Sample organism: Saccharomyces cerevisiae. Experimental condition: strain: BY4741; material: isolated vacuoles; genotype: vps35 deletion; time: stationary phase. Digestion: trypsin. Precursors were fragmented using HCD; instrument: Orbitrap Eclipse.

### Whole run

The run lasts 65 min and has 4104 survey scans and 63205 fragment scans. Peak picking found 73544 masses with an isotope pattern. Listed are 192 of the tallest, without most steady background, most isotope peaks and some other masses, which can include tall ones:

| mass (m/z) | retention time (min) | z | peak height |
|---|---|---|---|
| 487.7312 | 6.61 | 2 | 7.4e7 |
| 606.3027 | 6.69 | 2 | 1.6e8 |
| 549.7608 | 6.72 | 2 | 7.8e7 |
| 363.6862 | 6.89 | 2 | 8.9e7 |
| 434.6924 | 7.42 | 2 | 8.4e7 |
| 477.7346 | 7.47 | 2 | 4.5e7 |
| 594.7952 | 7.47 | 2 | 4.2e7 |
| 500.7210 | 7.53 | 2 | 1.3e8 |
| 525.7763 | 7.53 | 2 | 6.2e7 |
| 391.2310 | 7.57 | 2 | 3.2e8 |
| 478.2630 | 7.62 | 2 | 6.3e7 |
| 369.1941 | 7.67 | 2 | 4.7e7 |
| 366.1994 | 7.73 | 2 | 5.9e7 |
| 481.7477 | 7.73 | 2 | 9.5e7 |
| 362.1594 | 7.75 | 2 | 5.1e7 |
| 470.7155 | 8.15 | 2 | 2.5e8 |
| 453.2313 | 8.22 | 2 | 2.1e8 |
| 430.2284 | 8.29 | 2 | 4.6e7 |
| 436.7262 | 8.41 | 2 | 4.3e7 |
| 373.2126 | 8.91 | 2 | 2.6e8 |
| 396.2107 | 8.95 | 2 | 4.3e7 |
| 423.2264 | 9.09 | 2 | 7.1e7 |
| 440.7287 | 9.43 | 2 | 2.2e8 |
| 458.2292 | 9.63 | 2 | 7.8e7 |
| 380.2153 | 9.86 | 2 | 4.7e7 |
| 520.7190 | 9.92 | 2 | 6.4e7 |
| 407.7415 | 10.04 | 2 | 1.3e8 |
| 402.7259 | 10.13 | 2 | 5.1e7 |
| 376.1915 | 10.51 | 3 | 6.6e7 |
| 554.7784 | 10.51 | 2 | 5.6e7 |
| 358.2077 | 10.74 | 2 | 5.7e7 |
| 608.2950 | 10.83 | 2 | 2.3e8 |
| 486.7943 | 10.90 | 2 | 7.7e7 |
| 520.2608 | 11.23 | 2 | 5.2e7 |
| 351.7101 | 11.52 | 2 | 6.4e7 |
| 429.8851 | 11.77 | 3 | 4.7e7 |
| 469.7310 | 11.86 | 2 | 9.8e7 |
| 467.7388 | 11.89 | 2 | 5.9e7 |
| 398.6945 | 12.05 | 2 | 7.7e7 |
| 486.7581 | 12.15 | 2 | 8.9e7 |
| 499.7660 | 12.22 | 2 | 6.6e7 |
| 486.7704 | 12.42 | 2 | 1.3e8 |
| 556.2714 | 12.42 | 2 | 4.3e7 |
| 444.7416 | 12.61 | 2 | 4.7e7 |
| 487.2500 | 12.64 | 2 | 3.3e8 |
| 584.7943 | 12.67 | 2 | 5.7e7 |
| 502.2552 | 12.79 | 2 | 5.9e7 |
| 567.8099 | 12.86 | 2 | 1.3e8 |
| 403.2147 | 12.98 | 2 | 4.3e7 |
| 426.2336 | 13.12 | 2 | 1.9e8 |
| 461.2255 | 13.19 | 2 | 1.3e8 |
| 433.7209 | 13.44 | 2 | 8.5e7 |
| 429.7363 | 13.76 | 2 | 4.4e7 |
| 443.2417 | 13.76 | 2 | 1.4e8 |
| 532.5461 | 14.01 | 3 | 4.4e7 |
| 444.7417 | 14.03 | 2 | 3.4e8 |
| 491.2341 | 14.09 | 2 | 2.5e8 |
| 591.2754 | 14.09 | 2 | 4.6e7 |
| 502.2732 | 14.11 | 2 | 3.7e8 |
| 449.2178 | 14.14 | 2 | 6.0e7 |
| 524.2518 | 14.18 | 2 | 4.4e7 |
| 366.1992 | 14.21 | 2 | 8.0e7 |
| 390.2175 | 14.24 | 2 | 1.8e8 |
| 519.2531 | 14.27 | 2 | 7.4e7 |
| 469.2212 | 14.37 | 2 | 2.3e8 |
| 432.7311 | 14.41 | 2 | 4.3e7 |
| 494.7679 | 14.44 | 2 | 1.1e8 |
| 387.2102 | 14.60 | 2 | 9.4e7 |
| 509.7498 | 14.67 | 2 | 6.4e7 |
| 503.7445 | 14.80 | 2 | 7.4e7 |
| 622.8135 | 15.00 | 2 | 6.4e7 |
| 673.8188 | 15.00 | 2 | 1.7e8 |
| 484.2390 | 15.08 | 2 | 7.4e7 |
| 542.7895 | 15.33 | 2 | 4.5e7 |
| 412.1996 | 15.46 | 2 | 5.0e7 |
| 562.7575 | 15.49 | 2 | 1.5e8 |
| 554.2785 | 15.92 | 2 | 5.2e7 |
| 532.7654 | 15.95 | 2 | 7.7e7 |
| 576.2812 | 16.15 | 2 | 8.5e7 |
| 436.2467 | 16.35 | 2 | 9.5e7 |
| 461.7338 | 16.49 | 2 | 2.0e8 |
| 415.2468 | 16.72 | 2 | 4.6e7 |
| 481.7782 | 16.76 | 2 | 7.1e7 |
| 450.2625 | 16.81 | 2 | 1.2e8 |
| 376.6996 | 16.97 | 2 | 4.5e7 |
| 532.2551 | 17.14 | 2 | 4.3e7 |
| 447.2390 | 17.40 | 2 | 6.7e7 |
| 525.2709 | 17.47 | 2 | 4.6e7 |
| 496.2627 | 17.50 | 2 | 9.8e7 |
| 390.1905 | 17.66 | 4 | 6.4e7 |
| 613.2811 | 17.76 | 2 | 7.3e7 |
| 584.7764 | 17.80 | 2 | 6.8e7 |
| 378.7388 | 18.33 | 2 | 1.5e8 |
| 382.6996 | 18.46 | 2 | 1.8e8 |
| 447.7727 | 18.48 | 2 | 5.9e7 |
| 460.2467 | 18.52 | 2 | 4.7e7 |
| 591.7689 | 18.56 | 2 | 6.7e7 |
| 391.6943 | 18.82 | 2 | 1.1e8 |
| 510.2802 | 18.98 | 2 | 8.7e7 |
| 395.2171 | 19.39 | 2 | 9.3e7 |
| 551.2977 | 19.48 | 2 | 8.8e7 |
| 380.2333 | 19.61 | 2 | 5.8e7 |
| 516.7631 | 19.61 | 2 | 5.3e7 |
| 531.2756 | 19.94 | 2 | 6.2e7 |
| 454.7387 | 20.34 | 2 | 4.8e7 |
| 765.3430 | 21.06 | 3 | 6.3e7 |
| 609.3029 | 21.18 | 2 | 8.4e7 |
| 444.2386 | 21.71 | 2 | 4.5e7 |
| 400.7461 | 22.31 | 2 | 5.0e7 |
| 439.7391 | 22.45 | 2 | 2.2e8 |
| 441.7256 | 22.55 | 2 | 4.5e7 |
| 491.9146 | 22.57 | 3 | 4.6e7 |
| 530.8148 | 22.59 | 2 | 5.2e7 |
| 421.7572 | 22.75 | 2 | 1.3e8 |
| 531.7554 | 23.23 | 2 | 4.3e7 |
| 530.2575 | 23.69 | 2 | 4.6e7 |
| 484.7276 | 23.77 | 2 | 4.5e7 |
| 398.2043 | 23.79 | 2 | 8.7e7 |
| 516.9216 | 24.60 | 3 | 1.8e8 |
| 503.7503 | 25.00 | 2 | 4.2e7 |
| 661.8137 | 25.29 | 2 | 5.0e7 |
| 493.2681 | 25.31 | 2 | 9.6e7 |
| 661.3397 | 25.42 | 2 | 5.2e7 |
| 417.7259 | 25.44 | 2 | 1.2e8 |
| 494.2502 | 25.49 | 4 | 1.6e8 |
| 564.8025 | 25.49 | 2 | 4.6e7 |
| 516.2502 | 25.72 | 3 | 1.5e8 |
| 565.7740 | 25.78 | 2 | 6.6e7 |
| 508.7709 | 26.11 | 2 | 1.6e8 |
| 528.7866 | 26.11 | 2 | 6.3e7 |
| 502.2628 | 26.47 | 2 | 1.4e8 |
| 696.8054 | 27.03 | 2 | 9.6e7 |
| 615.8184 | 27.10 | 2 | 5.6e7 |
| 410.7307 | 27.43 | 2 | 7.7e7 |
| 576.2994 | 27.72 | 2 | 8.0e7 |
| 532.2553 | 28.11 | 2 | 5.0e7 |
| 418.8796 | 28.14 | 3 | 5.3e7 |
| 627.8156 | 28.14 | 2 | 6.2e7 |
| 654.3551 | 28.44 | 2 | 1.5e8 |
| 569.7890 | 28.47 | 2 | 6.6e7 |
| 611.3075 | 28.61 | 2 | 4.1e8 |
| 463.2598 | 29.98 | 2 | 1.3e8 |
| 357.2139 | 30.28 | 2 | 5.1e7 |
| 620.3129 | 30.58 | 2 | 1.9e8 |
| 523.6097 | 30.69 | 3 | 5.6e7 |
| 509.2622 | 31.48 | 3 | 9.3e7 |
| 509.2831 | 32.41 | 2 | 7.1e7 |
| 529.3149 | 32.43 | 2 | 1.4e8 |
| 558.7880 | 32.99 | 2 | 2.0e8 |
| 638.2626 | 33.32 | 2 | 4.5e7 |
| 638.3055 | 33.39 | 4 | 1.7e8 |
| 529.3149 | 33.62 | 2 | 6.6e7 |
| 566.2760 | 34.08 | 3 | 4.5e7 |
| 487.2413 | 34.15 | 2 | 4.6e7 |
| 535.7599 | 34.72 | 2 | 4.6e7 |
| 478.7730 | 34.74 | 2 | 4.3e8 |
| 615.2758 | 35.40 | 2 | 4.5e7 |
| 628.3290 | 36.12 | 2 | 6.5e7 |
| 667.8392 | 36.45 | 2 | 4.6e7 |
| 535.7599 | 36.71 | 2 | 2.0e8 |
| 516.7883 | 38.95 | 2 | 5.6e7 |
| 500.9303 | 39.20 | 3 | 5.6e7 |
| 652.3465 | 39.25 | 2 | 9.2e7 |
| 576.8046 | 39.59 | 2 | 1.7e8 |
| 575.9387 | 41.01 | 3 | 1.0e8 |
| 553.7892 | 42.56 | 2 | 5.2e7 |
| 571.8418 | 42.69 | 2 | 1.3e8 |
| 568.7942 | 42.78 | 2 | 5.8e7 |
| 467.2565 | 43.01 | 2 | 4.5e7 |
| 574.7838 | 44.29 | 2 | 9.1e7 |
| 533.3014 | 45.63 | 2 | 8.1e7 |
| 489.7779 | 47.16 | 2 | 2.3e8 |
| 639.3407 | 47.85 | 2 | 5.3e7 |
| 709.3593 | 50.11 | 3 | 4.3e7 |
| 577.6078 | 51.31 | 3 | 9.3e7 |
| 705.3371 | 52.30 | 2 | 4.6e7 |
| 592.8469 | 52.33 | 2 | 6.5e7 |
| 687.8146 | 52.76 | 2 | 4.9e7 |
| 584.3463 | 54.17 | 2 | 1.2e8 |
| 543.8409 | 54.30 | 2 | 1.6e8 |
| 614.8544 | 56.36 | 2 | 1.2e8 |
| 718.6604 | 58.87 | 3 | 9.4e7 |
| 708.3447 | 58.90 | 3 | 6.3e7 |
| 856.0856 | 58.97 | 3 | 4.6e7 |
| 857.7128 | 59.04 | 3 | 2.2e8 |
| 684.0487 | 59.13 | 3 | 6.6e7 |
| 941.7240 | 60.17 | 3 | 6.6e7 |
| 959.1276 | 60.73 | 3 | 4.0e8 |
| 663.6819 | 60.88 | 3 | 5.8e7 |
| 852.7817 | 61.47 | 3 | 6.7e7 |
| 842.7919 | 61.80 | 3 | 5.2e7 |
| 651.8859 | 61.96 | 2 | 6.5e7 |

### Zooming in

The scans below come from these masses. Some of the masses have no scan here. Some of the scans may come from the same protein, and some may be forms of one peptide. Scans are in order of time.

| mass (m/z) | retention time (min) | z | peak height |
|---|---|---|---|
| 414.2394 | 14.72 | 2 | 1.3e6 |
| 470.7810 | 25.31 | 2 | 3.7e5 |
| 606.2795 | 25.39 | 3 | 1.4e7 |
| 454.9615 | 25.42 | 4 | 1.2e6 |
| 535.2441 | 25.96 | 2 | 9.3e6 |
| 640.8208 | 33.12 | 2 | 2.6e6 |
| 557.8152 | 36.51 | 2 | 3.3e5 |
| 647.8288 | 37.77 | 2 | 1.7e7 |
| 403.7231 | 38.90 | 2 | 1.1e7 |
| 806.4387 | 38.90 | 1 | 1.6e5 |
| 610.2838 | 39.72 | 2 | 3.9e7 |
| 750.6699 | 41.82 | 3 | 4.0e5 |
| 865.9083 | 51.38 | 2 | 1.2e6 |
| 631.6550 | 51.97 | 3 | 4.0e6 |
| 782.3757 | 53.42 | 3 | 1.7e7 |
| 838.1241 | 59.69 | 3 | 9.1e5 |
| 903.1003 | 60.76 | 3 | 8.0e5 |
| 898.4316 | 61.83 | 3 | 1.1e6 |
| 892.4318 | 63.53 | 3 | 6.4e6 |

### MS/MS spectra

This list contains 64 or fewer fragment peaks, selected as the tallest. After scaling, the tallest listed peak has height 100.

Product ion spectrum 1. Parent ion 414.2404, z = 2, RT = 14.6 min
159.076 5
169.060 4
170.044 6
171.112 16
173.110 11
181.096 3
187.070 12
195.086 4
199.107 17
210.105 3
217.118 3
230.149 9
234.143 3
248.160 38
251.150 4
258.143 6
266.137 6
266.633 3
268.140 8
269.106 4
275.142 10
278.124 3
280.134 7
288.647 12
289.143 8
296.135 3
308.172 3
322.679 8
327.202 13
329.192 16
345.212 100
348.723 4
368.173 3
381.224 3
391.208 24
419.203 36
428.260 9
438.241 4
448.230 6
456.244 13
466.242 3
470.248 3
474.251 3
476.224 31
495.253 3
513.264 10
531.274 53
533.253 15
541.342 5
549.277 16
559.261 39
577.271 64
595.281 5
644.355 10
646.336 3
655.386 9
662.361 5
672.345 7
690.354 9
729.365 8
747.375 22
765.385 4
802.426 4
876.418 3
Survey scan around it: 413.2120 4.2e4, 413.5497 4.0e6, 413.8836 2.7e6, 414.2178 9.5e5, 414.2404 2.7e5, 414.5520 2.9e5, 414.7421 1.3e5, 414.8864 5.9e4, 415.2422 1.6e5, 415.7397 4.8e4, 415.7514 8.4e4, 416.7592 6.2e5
Peptide: ATNLVPGR
Match confidence: about even, 60%
Close rivals: anything else (about even, 40%)
Annotated peaks: y3 at 329.192, y4 at 428.260, y5 at 541.342, y6 at 655.386

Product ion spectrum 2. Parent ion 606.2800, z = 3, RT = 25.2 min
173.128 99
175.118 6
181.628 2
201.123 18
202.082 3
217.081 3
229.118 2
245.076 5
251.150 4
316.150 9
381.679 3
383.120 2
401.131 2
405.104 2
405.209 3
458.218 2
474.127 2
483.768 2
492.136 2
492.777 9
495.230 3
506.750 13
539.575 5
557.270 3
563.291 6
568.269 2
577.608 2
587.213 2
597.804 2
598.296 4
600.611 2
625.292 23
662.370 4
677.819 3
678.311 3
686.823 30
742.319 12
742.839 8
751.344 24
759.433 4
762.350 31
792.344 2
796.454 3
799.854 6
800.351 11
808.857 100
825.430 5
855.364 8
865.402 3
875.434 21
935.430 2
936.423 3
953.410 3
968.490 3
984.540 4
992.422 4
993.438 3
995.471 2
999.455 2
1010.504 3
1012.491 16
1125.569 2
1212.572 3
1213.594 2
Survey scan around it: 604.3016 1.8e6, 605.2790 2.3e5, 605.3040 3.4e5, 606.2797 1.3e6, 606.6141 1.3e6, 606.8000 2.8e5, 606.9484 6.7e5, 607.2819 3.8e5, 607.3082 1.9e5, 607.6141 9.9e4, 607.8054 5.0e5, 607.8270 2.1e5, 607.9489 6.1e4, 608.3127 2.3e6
Peptide: SLDEC(cam)SLHLHGYTER
Match confidence: almost certain, 99%
Annotated peaks: y1 at 175.118, y3 at 405.209, y4 at 568.269, y5 at 625.292, y6 at 762.350, y6 2+ at 381.679, y7 at 875.434, y8 at 1012.491, y8 2+ at 506.750, y9 at 1125.569, y9 2+ at 563.291, y11 2+ at 686.823, y12 2+ at 751.344, y13 2+ at 808.857, y13 3+ at 539.575, y14 2+ at 865.402, b2 at 201.123, b3 at 316.150, y8-NH3 at 995.471, y10-H2O 2+ at 597.804, y10-NH3 2+ at 598.296, y11-H2O 2+ at 677.819, y11-NH3 2+ at 678.311, y13-H2O 2+ at 799.854, y13-NH3 2+ at 800.351, b5-H2O at 587.213, a2 at 173.128, DE-CO internal at 217.081, LD internal at 229.118, DE internal at 245.076, LH internal at 251.150, DEC(cam) internal at 405.104, DEC(cam)S internal at 492.136

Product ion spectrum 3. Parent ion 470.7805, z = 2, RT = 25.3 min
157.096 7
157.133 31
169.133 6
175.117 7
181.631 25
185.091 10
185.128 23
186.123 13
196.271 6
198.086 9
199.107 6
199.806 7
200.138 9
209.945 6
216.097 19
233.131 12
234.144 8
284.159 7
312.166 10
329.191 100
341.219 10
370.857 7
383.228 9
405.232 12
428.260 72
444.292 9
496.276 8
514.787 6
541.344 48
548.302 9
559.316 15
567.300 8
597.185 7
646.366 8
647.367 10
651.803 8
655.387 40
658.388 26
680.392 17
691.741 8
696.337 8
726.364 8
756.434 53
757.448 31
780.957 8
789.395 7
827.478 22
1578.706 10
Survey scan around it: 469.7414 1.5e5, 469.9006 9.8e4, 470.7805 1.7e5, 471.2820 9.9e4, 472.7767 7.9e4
Peptide: LATNLVPGR
Match confidence: almost certain, 99%
Annotated peaks: y1 at 175.117, y3 at 329.191, y4 at 428.260, y5 at 541.344, y6 at 655.387, y7 at 756.434, y8 at 827.478, b2 at 185.128, y3-NH3 at 312.166, y8-H2O 2+ at 405.232, b5-NH3 at 496.276, a2 at 157.133, TN-H2O internal at 198.086, TN internal at 216.097

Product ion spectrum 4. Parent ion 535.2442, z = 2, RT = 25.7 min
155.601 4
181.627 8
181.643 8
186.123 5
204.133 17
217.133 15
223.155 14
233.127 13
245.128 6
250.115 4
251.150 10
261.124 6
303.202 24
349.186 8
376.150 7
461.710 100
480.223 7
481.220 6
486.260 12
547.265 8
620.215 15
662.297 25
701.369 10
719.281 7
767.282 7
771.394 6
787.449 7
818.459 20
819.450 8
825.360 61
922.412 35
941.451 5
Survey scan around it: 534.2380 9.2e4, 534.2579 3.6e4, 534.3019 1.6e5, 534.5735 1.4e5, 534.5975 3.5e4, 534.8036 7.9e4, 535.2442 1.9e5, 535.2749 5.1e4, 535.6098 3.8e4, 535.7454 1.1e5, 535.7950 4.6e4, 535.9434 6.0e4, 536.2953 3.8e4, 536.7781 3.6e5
Peptide: FPYDEDVGK
Match confidence: almost certain, 99%
Annotated peaks: y2 at 204.133, y3 at 303.202, y5 at 547.265, y6 at 662.297, y7 at 825.360, y8 at 922.412, y8 2+ at 461.710, b2 at 245.128, b6 at 767.282, y2-H2O at 186.123, a2 at 217.133, PY-CO internal at 233.127, PY internal at 261.124, PYD internal at 376.150, PYDED internal at 620.215, PYDEDV internal at 719.281

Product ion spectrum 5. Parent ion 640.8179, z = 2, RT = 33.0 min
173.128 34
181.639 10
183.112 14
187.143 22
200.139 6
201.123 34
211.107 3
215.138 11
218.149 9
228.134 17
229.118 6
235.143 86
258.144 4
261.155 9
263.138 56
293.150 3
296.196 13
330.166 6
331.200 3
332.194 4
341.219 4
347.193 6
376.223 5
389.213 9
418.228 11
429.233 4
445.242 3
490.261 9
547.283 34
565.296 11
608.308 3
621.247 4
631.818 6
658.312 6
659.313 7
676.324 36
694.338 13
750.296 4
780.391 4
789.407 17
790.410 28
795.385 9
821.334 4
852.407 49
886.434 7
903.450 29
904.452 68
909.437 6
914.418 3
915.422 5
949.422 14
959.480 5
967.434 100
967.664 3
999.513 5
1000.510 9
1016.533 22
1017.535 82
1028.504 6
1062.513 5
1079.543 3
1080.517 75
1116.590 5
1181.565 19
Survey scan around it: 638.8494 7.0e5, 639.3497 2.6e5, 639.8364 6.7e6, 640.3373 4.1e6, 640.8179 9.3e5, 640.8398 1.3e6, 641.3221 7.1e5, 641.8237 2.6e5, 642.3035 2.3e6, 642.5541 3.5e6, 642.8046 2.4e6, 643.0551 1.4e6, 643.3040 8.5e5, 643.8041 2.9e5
Peptide: VTIDGTEFAEAK
Match confidence: almost certain, 99%
Annotated peaks: y2 at 218.149, y3 at 347.193, y4 at 418.228, y5 at 565.296, y6 at 694.338, y7 at 795.385, y8 at 852.407, y9 at 967.434, y10 at 1080.517, y11 at 1181.565, b2 at 201.123, b4 at 429.233, y2-H2O at 200.139, y3-NH3 at 330.166, y5-H2O at 547.283, y6-H2O at 676.324, y9-H2O at 949.422, y10-H2O at 1062.513, b2-H2O at 183.112, b3-H2O at 296.196, a2 at 173.128, precursor-H2O 2+ at 631.818, TI-CO internal at 187.143, TI internal at 215.138, ID internal at 229.118

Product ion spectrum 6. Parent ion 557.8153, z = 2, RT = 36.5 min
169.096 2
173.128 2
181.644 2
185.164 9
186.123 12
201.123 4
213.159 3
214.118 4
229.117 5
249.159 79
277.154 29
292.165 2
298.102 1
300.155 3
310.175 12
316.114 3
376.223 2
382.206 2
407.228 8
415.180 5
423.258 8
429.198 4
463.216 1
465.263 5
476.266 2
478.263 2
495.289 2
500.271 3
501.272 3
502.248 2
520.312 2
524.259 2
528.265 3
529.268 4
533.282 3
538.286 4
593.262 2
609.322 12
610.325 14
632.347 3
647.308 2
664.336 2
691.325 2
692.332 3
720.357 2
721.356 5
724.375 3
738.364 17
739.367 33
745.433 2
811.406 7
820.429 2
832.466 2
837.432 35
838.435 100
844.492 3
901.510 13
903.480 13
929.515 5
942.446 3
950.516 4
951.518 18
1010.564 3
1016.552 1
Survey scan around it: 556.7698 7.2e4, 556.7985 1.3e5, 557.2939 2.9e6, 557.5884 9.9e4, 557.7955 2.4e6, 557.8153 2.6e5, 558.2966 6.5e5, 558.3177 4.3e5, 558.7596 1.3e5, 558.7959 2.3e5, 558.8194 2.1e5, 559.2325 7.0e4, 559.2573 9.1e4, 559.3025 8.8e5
Peptide: NVGPNLLPYK
Match confidence: more likely than not, 75%
Close rivals: anything else (less likely, 25%)
Annotated peaks: y2 at 310.175, y3 at 407.228, y4 at 520.312, y7 at 844.492, y8 at 901.510, b2 at 214.118, y2-H2O at 292.165, a2 at 186.123

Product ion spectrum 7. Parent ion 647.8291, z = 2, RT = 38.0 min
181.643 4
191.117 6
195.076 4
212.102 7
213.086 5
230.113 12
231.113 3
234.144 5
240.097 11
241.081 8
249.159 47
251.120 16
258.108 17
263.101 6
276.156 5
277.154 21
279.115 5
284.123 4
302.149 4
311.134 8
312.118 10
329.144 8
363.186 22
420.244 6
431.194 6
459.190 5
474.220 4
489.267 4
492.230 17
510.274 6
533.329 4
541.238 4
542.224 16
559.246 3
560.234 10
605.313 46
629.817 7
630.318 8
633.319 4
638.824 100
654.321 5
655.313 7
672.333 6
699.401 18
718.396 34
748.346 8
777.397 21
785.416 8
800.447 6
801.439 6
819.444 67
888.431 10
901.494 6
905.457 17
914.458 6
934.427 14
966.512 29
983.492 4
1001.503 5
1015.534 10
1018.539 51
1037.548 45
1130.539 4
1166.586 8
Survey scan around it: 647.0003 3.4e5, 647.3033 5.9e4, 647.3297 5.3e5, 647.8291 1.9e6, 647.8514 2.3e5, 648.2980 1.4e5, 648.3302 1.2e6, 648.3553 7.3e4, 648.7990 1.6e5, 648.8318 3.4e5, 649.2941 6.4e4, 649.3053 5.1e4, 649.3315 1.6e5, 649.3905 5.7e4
Peptide: QEAFTILESEK
Match confidence: almost certain, 99%
Annotated peaks: y2 at 276.156, y3 at 363.186, y4 at 492.230, y5 at 605.313, y6 at 718.396, y7 at 819.444, y8 at 966.512, y9 at 1037.548, y10 at 1166.586, b2 at 258.108, b3 at 329.144, y4-H2O at 474.220, y7-H2O at 801.439, y9-H2O 2+ at 510.274, b2-H2O at 240.097, b2-NH3 at 241.081, b3-H2O at 311.134, b3-NH3 at 312.118, b4-NH3 at 459.190, b5-H2O at 559.246, b5-NH3 at 560.234, b6-H2O at 672.333, b7-H2O at 785.416, b8-H2O at 914.458, b10-H2O at 1130.539, a2 at 230.113, precursor-H2O 2+ at 638.824

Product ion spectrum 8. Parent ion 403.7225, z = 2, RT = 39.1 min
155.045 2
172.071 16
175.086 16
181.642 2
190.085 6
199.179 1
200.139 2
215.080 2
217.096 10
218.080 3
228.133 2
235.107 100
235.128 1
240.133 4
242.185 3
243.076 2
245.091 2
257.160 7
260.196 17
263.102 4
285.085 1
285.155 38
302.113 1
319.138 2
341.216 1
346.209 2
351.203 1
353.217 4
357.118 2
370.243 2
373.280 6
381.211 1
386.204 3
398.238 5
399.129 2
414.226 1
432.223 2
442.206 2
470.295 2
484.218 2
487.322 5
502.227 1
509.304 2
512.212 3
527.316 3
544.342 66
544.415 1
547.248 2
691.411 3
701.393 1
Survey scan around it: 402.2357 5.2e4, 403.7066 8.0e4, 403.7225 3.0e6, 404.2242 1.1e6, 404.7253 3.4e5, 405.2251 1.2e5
Peptide: DFGNLLK
Match confidence: almost certain, 99%
Annotated peaks: y2 at 260.196, y3 at 373.280, y4 at 487.322, y5 at 544.342, y6 at 691.411, y6 2+ at 346.209, b2 at 263.102, b5 at 547.248, y2-H2O at 242.185, y4-NH3 at 470.295, y5-NH3 at 527.316, b2-H2O at 245.091, b3-H2O at 302.113, a2 at 235.107, GN internal at 172.071, NL-CO internal at 200.139, NL internal at 228.133, GNL internal at 285.155, FGN internal at 319.138, NLL internal at 341.216, GNLL internal at 398.238, FGNL internal at 432.223

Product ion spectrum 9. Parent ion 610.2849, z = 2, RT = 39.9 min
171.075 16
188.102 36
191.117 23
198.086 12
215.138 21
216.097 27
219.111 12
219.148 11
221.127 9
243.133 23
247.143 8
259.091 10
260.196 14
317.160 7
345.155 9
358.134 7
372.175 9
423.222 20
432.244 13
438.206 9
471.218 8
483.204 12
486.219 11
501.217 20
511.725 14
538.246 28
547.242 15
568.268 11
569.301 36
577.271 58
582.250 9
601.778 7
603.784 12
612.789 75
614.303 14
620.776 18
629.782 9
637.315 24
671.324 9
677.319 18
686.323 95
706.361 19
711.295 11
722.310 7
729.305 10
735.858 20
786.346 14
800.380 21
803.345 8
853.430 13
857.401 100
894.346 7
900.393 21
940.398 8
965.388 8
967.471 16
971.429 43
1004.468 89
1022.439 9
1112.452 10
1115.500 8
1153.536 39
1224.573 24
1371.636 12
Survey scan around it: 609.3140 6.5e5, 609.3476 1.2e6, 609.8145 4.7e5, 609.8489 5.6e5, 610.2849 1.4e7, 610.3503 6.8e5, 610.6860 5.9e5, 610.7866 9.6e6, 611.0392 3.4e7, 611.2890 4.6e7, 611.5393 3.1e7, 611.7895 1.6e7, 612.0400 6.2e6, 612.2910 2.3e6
Peptide: NTFGYVDFEK
Match confidence: almost certain, 99%
Annotated peaks: y3 at 423.222, y4 at 538.246, y5 at 637.315, y6 at 800.380, y7 at 857.401, y8 at 1004.468, b2 at 216.097, b2-H2O at 198.086, b3-H2O at 345.155, a2 at 188.102

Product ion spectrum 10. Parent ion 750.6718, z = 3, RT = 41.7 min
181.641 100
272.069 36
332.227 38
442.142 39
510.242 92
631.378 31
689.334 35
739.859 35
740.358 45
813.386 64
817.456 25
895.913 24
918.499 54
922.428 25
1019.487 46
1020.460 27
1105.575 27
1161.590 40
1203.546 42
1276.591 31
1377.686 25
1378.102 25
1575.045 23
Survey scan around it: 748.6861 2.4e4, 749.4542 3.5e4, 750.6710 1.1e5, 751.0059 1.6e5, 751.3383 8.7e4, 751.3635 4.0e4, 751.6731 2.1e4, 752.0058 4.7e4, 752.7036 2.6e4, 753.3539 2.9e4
Peptide: EC(cam)STFFTTDGGETWAEVK(cam)K
Match confidence: less likely, 35%
Close rivals: anything else (more likely than not, 65%)
Annotated peaks: y2 at 332.227, y5 at 631.378, y6 at 817.456, y7 at 918.499, y10 at 1161.590, y12 2+ at 689.334, y13 2+ at 739.859, y14 2+ at 813.386, b2-H2O at 272.069, y13 2+ isotope at 740.358

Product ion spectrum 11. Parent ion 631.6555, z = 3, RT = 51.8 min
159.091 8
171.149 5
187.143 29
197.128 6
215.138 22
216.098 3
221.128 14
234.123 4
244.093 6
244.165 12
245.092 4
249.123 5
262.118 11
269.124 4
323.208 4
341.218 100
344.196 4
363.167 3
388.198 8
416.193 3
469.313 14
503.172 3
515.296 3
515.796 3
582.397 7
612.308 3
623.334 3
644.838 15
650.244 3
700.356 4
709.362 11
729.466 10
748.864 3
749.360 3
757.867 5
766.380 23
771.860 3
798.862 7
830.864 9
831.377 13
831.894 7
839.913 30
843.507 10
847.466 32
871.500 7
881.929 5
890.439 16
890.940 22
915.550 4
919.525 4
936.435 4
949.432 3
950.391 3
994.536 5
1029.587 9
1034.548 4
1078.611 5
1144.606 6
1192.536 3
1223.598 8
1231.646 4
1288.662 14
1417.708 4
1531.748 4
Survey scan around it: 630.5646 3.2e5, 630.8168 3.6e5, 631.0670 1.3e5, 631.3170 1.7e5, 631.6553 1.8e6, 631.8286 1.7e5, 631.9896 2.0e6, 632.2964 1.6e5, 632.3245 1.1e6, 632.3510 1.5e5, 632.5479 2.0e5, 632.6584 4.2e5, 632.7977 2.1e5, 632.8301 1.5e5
Peptide: ITFNEGSDWNFLKPPK
Match confidence: almost certain, 99%
Annotated peaks: y2 at 244.165, y3 at 341.218, y4 at 469.313, y5 at 582.397, y6 at 729.466, y7 at 843.507, y8 at 1029.587, y8 2+ at 515.296, y9 at 1144.606, y10 at 1231.646, y11 at 1288.662, y11 2+ at 644.838, y12 at 1417.708, y12 2+ at 709.362, y13 at 1531.748, y13 2+ at 766.380, y14 2+ at 839.913, y15 2+ at 890.439, b2 at 215.138, y3-H2O at 323.208, y12-H2O 2+ at 700.356, y13-NH3 2+ at 757.867, y15-NH3 2+ at 881.929, b2-H2O at 197.128, b3-H2O at 344.196, a2 at 187.143, NE-CO internal at 216.098, TF-CO internal at 221.128, FN-CO internal at 234.123, NE internal at 244.093, TF internal at 249.123, FN internal at 262.118, TFN internal at 363.167, Imm-W at 159.091, y8 2+ isotope at 515.796, y15 2+ isotope at 890.940

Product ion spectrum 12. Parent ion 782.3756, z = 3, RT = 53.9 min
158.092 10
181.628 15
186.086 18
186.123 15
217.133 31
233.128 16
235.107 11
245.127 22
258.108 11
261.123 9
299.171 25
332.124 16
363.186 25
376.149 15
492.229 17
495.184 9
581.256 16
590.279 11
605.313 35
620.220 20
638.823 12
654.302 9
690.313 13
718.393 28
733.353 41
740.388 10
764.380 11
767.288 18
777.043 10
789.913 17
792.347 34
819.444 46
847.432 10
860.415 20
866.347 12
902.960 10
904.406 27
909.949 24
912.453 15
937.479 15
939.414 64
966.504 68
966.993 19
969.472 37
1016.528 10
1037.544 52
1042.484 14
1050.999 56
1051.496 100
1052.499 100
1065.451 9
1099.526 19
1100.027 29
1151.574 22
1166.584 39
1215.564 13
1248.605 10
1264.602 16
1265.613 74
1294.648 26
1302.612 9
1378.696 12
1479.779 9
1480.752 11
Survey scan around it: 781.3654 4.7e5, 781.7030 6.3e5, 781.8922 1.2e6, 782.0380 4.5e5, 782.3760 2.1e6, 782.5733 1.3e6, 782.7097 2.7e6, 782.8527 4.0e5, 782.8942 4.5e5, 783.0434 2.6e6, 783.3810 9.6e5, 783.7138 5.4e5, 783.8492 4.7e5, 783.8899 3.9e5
Against scan 7, this peptide measures about 1050.46 Da heavier. The peaks in common include scan 7's y3, y4, y5, y6, y7, y8, y9 and y10.
Peptide: FPYDEDVGKQEAFTILESEK
Match confidence: almost certain, 99%
Annotated peaks: y3 at 363.186, y4 at 492.229, y5 at 605.313, y6 at 718.393, y7 at 819.444, y8 at 966.504, y9 at 1037.544, y10 at 1166.584, y11 at 1294.648, y13 at 1479.779, y13 2+ at 740.388, y14 2+ at 789.913, y15 2+ at 847.432, y17 2+ at 969.472, y18 2+ at 1050.999, y19 2+ at 1099.526, y19 3+ at 733.353, b2 at 245.127, b6 at 767.288, b7 at 866.347, b10 2+ at 590.279, b12 2+ at 690.313, b19 2+ at 1100.027, y11-H2O 2+ at 638.823, y16-H2O 2+ at 902.960, y18-NH3 2+ at 1042.484, b10-H2O 2+ at 581.256, a2 at 217.133, GK internal at 186.123, PY-CO internal at 233.128, QE internal at 258.108, PY internal at 261.123, PYD internal at 376.149, PYDED internal at 620.220, y18 2+ isotope at 1051.496

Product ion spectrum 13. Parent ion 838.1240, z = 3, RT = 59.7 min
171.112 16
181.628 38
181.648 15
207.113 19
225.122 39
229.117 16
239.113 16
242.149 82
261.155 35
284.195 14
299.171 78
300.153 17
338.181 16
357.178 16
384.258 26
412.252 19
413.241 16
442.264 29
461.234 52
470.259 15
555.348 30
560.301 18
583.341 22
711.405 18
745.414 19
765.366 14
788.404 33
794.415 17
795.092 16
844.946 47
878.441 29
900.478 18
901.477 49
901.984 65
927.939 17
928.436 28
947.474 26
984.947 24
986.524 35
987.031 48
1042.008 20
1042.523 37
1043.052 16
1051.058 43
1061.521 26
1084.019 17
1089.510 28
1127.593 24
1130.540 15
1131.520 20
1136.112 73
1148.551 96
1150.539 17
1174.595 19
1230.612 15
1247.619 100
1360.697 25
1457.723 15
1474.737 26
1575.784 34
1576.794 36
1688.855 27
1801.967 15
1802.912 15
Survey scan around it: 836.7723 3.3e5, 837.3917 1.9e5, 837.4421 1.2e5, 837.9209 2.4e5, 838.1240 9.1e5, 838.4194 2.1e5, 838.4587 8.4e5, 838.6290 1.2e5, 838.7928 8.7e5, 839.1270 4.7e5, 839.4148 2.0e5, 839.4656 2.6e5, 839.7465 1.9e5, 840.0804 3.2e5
Peptide: IQGLEGIILTNIVSNSDK(cam)VAENK
Match confidence: highly likely, 90%
Annotated peaks: y2 at 261.155, y4 at 461.234, y5 at 560.301, y6 at 745.414, y8 at 947.474, y9 at 1061.521, y10 at 1148.551, y11 at 1247.619, y12 at 1360.697, y13 at 1474.737, y14 at 1575.784, y14 2+ at 788.404, y15 at 1688.855, y15 2+ at 844.946, y16 at 1801.967, y16 2+ at 901.477, y18 2+ at 986.524, y19 2+ at 1051.058, y21 2+ at 1136.112, b2 at 242.149, b3 at 299.171, b4 at 412.252, b7 at 711.405, y10-H2O at 1130.540, y10-NH3 at 1131.520, y11-NH3 at 1230.612, y13-NH3 at 1457.723, y21-NH3 2+ at 1127.593, b2-NH3 at 225.122, a4 at 384.258, GL internal at 171.112, GII internal at 284.195, GLE internal at 300.153, GLEG internal at 357.178, LEGI internal at 413.241, ILTN internal at 442.264, y16 2+ isotope at 901.984, y18 2+ isotope at 987.031, y14 isotope at 1576.794

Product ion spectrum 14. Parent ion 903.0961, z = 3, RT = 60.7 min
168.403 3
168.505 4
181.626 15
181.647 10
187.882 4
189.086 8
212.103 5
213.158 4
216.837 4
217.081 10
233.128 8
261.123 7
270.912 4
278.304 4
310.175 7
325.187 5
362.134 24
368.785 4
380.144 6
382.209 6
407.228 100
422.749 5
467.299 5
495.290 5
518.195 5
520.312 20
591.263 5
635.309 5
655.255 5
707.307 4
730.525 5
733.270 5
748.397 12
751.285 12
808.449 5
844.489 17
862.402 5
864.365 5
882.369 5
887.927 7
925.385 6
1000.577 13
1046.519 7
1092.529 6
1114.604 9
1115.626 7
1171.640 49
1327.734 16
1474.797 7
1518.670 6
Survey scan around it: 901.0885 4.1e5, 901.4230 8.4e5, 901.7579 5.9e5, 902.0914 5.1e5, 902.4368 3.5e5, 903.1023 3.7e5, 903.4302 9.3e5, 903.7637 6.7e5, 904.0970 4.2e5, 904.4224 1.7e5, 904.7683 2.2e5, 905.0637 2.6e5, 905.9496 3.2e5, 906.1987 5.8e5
Peptide: DTYSSGSALGM(ox)M(ox)FGVGNVGPNLLPYK
Match confidence: highly likely, 90%
Annotated peaks: y2 at 310.175, y3 at 407.228, y4 at 520.312, y7 at 844.489, y7 2+ at 422.749, y9 at 1000.577, y11 at 1171.640, y13 at 1327.734, y14 at 1474.797, b2 at 217.081, b3 at 380.144, b9 at 882.369, b3-H2O at 362.134, b8-H2O at 751.285, b9-H2O at 864.365, a2 at 189.086, PN internal at 212.103, PY-CO internal at 233.128, PY internal at 261.123, PNL internal at 325.187, GPNL internal at 382.209

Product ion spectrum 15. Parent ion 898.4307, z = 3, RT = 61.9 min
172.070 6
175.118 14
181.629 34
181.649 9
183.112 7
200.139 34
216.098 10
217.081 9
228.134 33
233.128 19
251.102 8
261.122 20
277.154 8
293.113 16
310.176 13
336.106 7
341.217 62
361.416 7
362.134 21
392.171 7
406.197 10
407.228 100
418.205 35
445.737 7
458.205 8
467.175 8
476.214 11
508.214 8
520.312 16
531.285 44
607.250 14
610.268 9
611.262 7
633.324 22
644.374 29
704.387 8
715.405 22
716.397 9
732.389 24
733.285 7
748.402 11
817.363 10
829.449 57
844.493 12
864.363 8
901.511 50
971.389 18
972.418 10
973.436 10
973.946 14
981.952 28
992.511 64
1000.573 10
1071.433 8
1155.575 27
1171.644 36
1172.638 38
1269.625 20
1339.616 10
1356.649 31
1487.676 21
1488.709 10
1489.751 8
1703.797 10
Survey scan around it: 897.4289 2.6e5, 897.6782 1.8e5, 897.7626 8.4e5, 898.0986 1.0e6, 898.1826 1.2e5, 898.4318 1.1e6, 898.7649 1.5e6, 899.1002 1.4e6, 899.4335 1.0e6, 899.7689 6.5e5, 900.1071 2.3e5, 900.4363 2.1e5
Peptide: DTYSSGSALGMM(ox)FGVGNVGPNLLPYK with an M+2 precursor
Match confidence: about even, 55%
Close rivals: DTYSSGSALGM(ox)MFGVGNVGPNLLPYK with an M+2 precursor (less likely, 35%)
These differ only in where the modification sits.
Annotated peaks (top candidate): y2 at 310.176, y3 at 407.228, y4 at 520.312, y7 at 844.493, y8 at 901.511, y9 at 1000.573, y11 at 1171.644, b2 at 217.081, b4 at 467.175, b3-H2O at 362.134, b9-H2O at 864.363, GSA internal at 216.098, GMM(ox) internal at 336.106, NLL internal at 341.217, y11 isotope at 1172.638

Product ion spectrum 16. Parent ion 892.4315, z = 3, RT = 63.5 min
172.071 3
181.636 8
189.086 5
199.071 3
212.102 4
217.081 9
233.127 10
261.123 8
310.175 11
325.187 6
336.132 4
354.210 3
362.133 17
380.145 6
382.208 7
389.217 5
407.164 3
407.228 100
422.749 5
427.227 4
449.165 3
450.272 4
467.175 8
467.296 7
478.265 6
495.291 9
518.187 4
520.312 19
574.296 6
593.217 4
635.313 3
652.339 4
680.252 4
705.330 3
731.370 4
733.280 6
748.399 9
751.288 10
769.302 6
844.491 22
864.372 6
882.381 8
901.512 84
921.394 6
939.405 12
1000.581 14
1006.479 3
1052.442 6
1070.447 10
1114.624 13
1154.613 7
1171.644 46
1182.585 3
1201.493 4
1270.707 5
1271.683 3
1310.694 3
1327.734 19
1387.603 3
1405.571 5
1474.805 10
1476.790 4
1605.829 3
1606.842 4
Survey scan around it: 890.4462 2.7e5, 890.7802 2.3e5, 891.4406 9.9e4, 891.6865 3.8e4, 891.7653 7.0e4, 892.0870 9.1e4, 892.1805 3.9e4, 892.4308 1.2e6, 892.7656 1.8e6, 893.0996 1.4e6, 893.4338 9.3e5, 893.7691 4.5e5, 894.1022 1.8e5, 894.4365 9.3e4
Relative to scan 14, this peptide measures about 31.99 Da lighter. Shared peaks include scan 14's y3, y4, y7, y7 2+, y9, y11, y13 and y14.
Peptide: DTYSSGSALGMMFGVGNVGPNLLPYK
Match confidence: almost certain, 99%
Annotated peaks: y2 at 310.175, y3 at 407.228, y4 at 520.312, y7 at 844.491, y7 2+ at 422.749, y8 at 901.512, y9 at 1000.581, y10 at 1114.624, y11 at 1171.644, y12 at 1270.707, y13 at 1327.734, y14 at 1474.805, y15 at 1605.829, b2 at 217.081, b3 at 380.145, b4 at 467.175, b8 at 769.302, b9 at 882.381, b10 at 939.405, b11 at 1070.447, b12 at 1201.493, b14 at 1405.571, y3-H2O at 389.217, y11-NH3 at 1154.613, b2-H2O at 199.071, b3-H2O at 362.133, b4-H2O at 449.165, b6-H2O at 593.217, b7-H2O at 680.252, b8-H2O at 751.288, b9-H2O at 864.372, b10-H2O at 921.394, b11-H2O at 1052.442, a2 at 189.086, GN internal at 172.071, PN internal at 212.102, PY-CO internal at 233.127, PY internal at 261.123, PNL internal at 325.187, GPNL internal at 382.208, y15 isotope at 1606.842

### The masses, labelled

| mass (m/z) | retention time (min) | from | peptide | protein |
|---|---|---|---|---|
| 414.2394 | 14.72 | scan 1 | ATNLVPGR (uncertain) | PEP1, if the peptide is right |
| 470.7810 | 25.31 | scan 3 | LATNLVPGR | PEP1 |
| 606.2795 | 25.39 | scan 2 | SLDEC(cam)SLHLHGYTER | PEP1 |
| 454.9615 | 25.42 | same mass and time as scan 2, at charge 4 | SLDEC(cam)SLHLHGYTER | PEP1 |
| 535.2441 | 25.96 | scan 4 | FPYDEDVGK | PEP1 |
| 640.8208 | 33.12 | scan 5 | VTIDGTEFAEAK | PEP1 (or a close relative) |
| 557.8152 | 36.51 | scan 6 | NVGPNLLPYK (uncertain) | PEP1, if the peptide is right |
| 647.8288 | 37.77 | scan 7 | QEAFTILESEK | PEP1 |
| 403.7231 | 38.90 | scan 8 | DFGNLLK | PEP1 (or a close relative) |
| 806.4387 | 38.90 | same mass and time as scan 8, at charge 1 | DFGNLLK | PEP1 (or a close relative) |
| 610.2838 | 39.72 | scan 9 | NTFGYVDFEK | PEP1 (or a close relative) |
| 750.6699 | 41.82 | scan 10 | EC(cam)STFFTTDGGETWAEVK(cam)K (only a guess) | PEP1, if the peptide is right |
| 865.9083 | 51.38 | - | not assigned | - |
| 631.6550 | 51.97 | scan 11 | ITFNEGSDWNFLKPPK | PEP1 |
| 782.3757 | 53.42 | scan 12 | FPYDEDVGKQEAFTILESEK | PEP1 |
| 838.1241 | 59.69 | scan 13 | IQGLEGIILTNIVSNSDK(cam)VAENK | PEP1 |
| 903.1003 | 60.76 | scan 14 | DTYSSGSALGM(ox)M(ox)FGVGNVGPNLLPYK | PEP1 |
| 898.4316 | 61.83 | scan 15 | DTYSSGSALGMM(ox)FGVGNVGPNLLPYK with an M+2 precursor (site uncertain) | PEP1 |
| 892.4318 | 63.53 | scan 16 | DTYSSGSALGMMFGVGNVGPNLLPYK | PEP1 |

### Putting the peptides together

- Scans 2, 3, 4, 5, 7, 8, 9, 11, 12, 13, 14, 15 and 16: 11 peptides of Vacuolar protein sorting/targeting protein VPS10 (PEP1, P32319). These scans cover residues 953-984, 991-1006, 1024-1056, 1065-1080, 1094-1108 and 1113-1138 of its 1579 residues. 3 of the peptides could also come from a close relative. Scans 1, 6 and 10 may belong here too.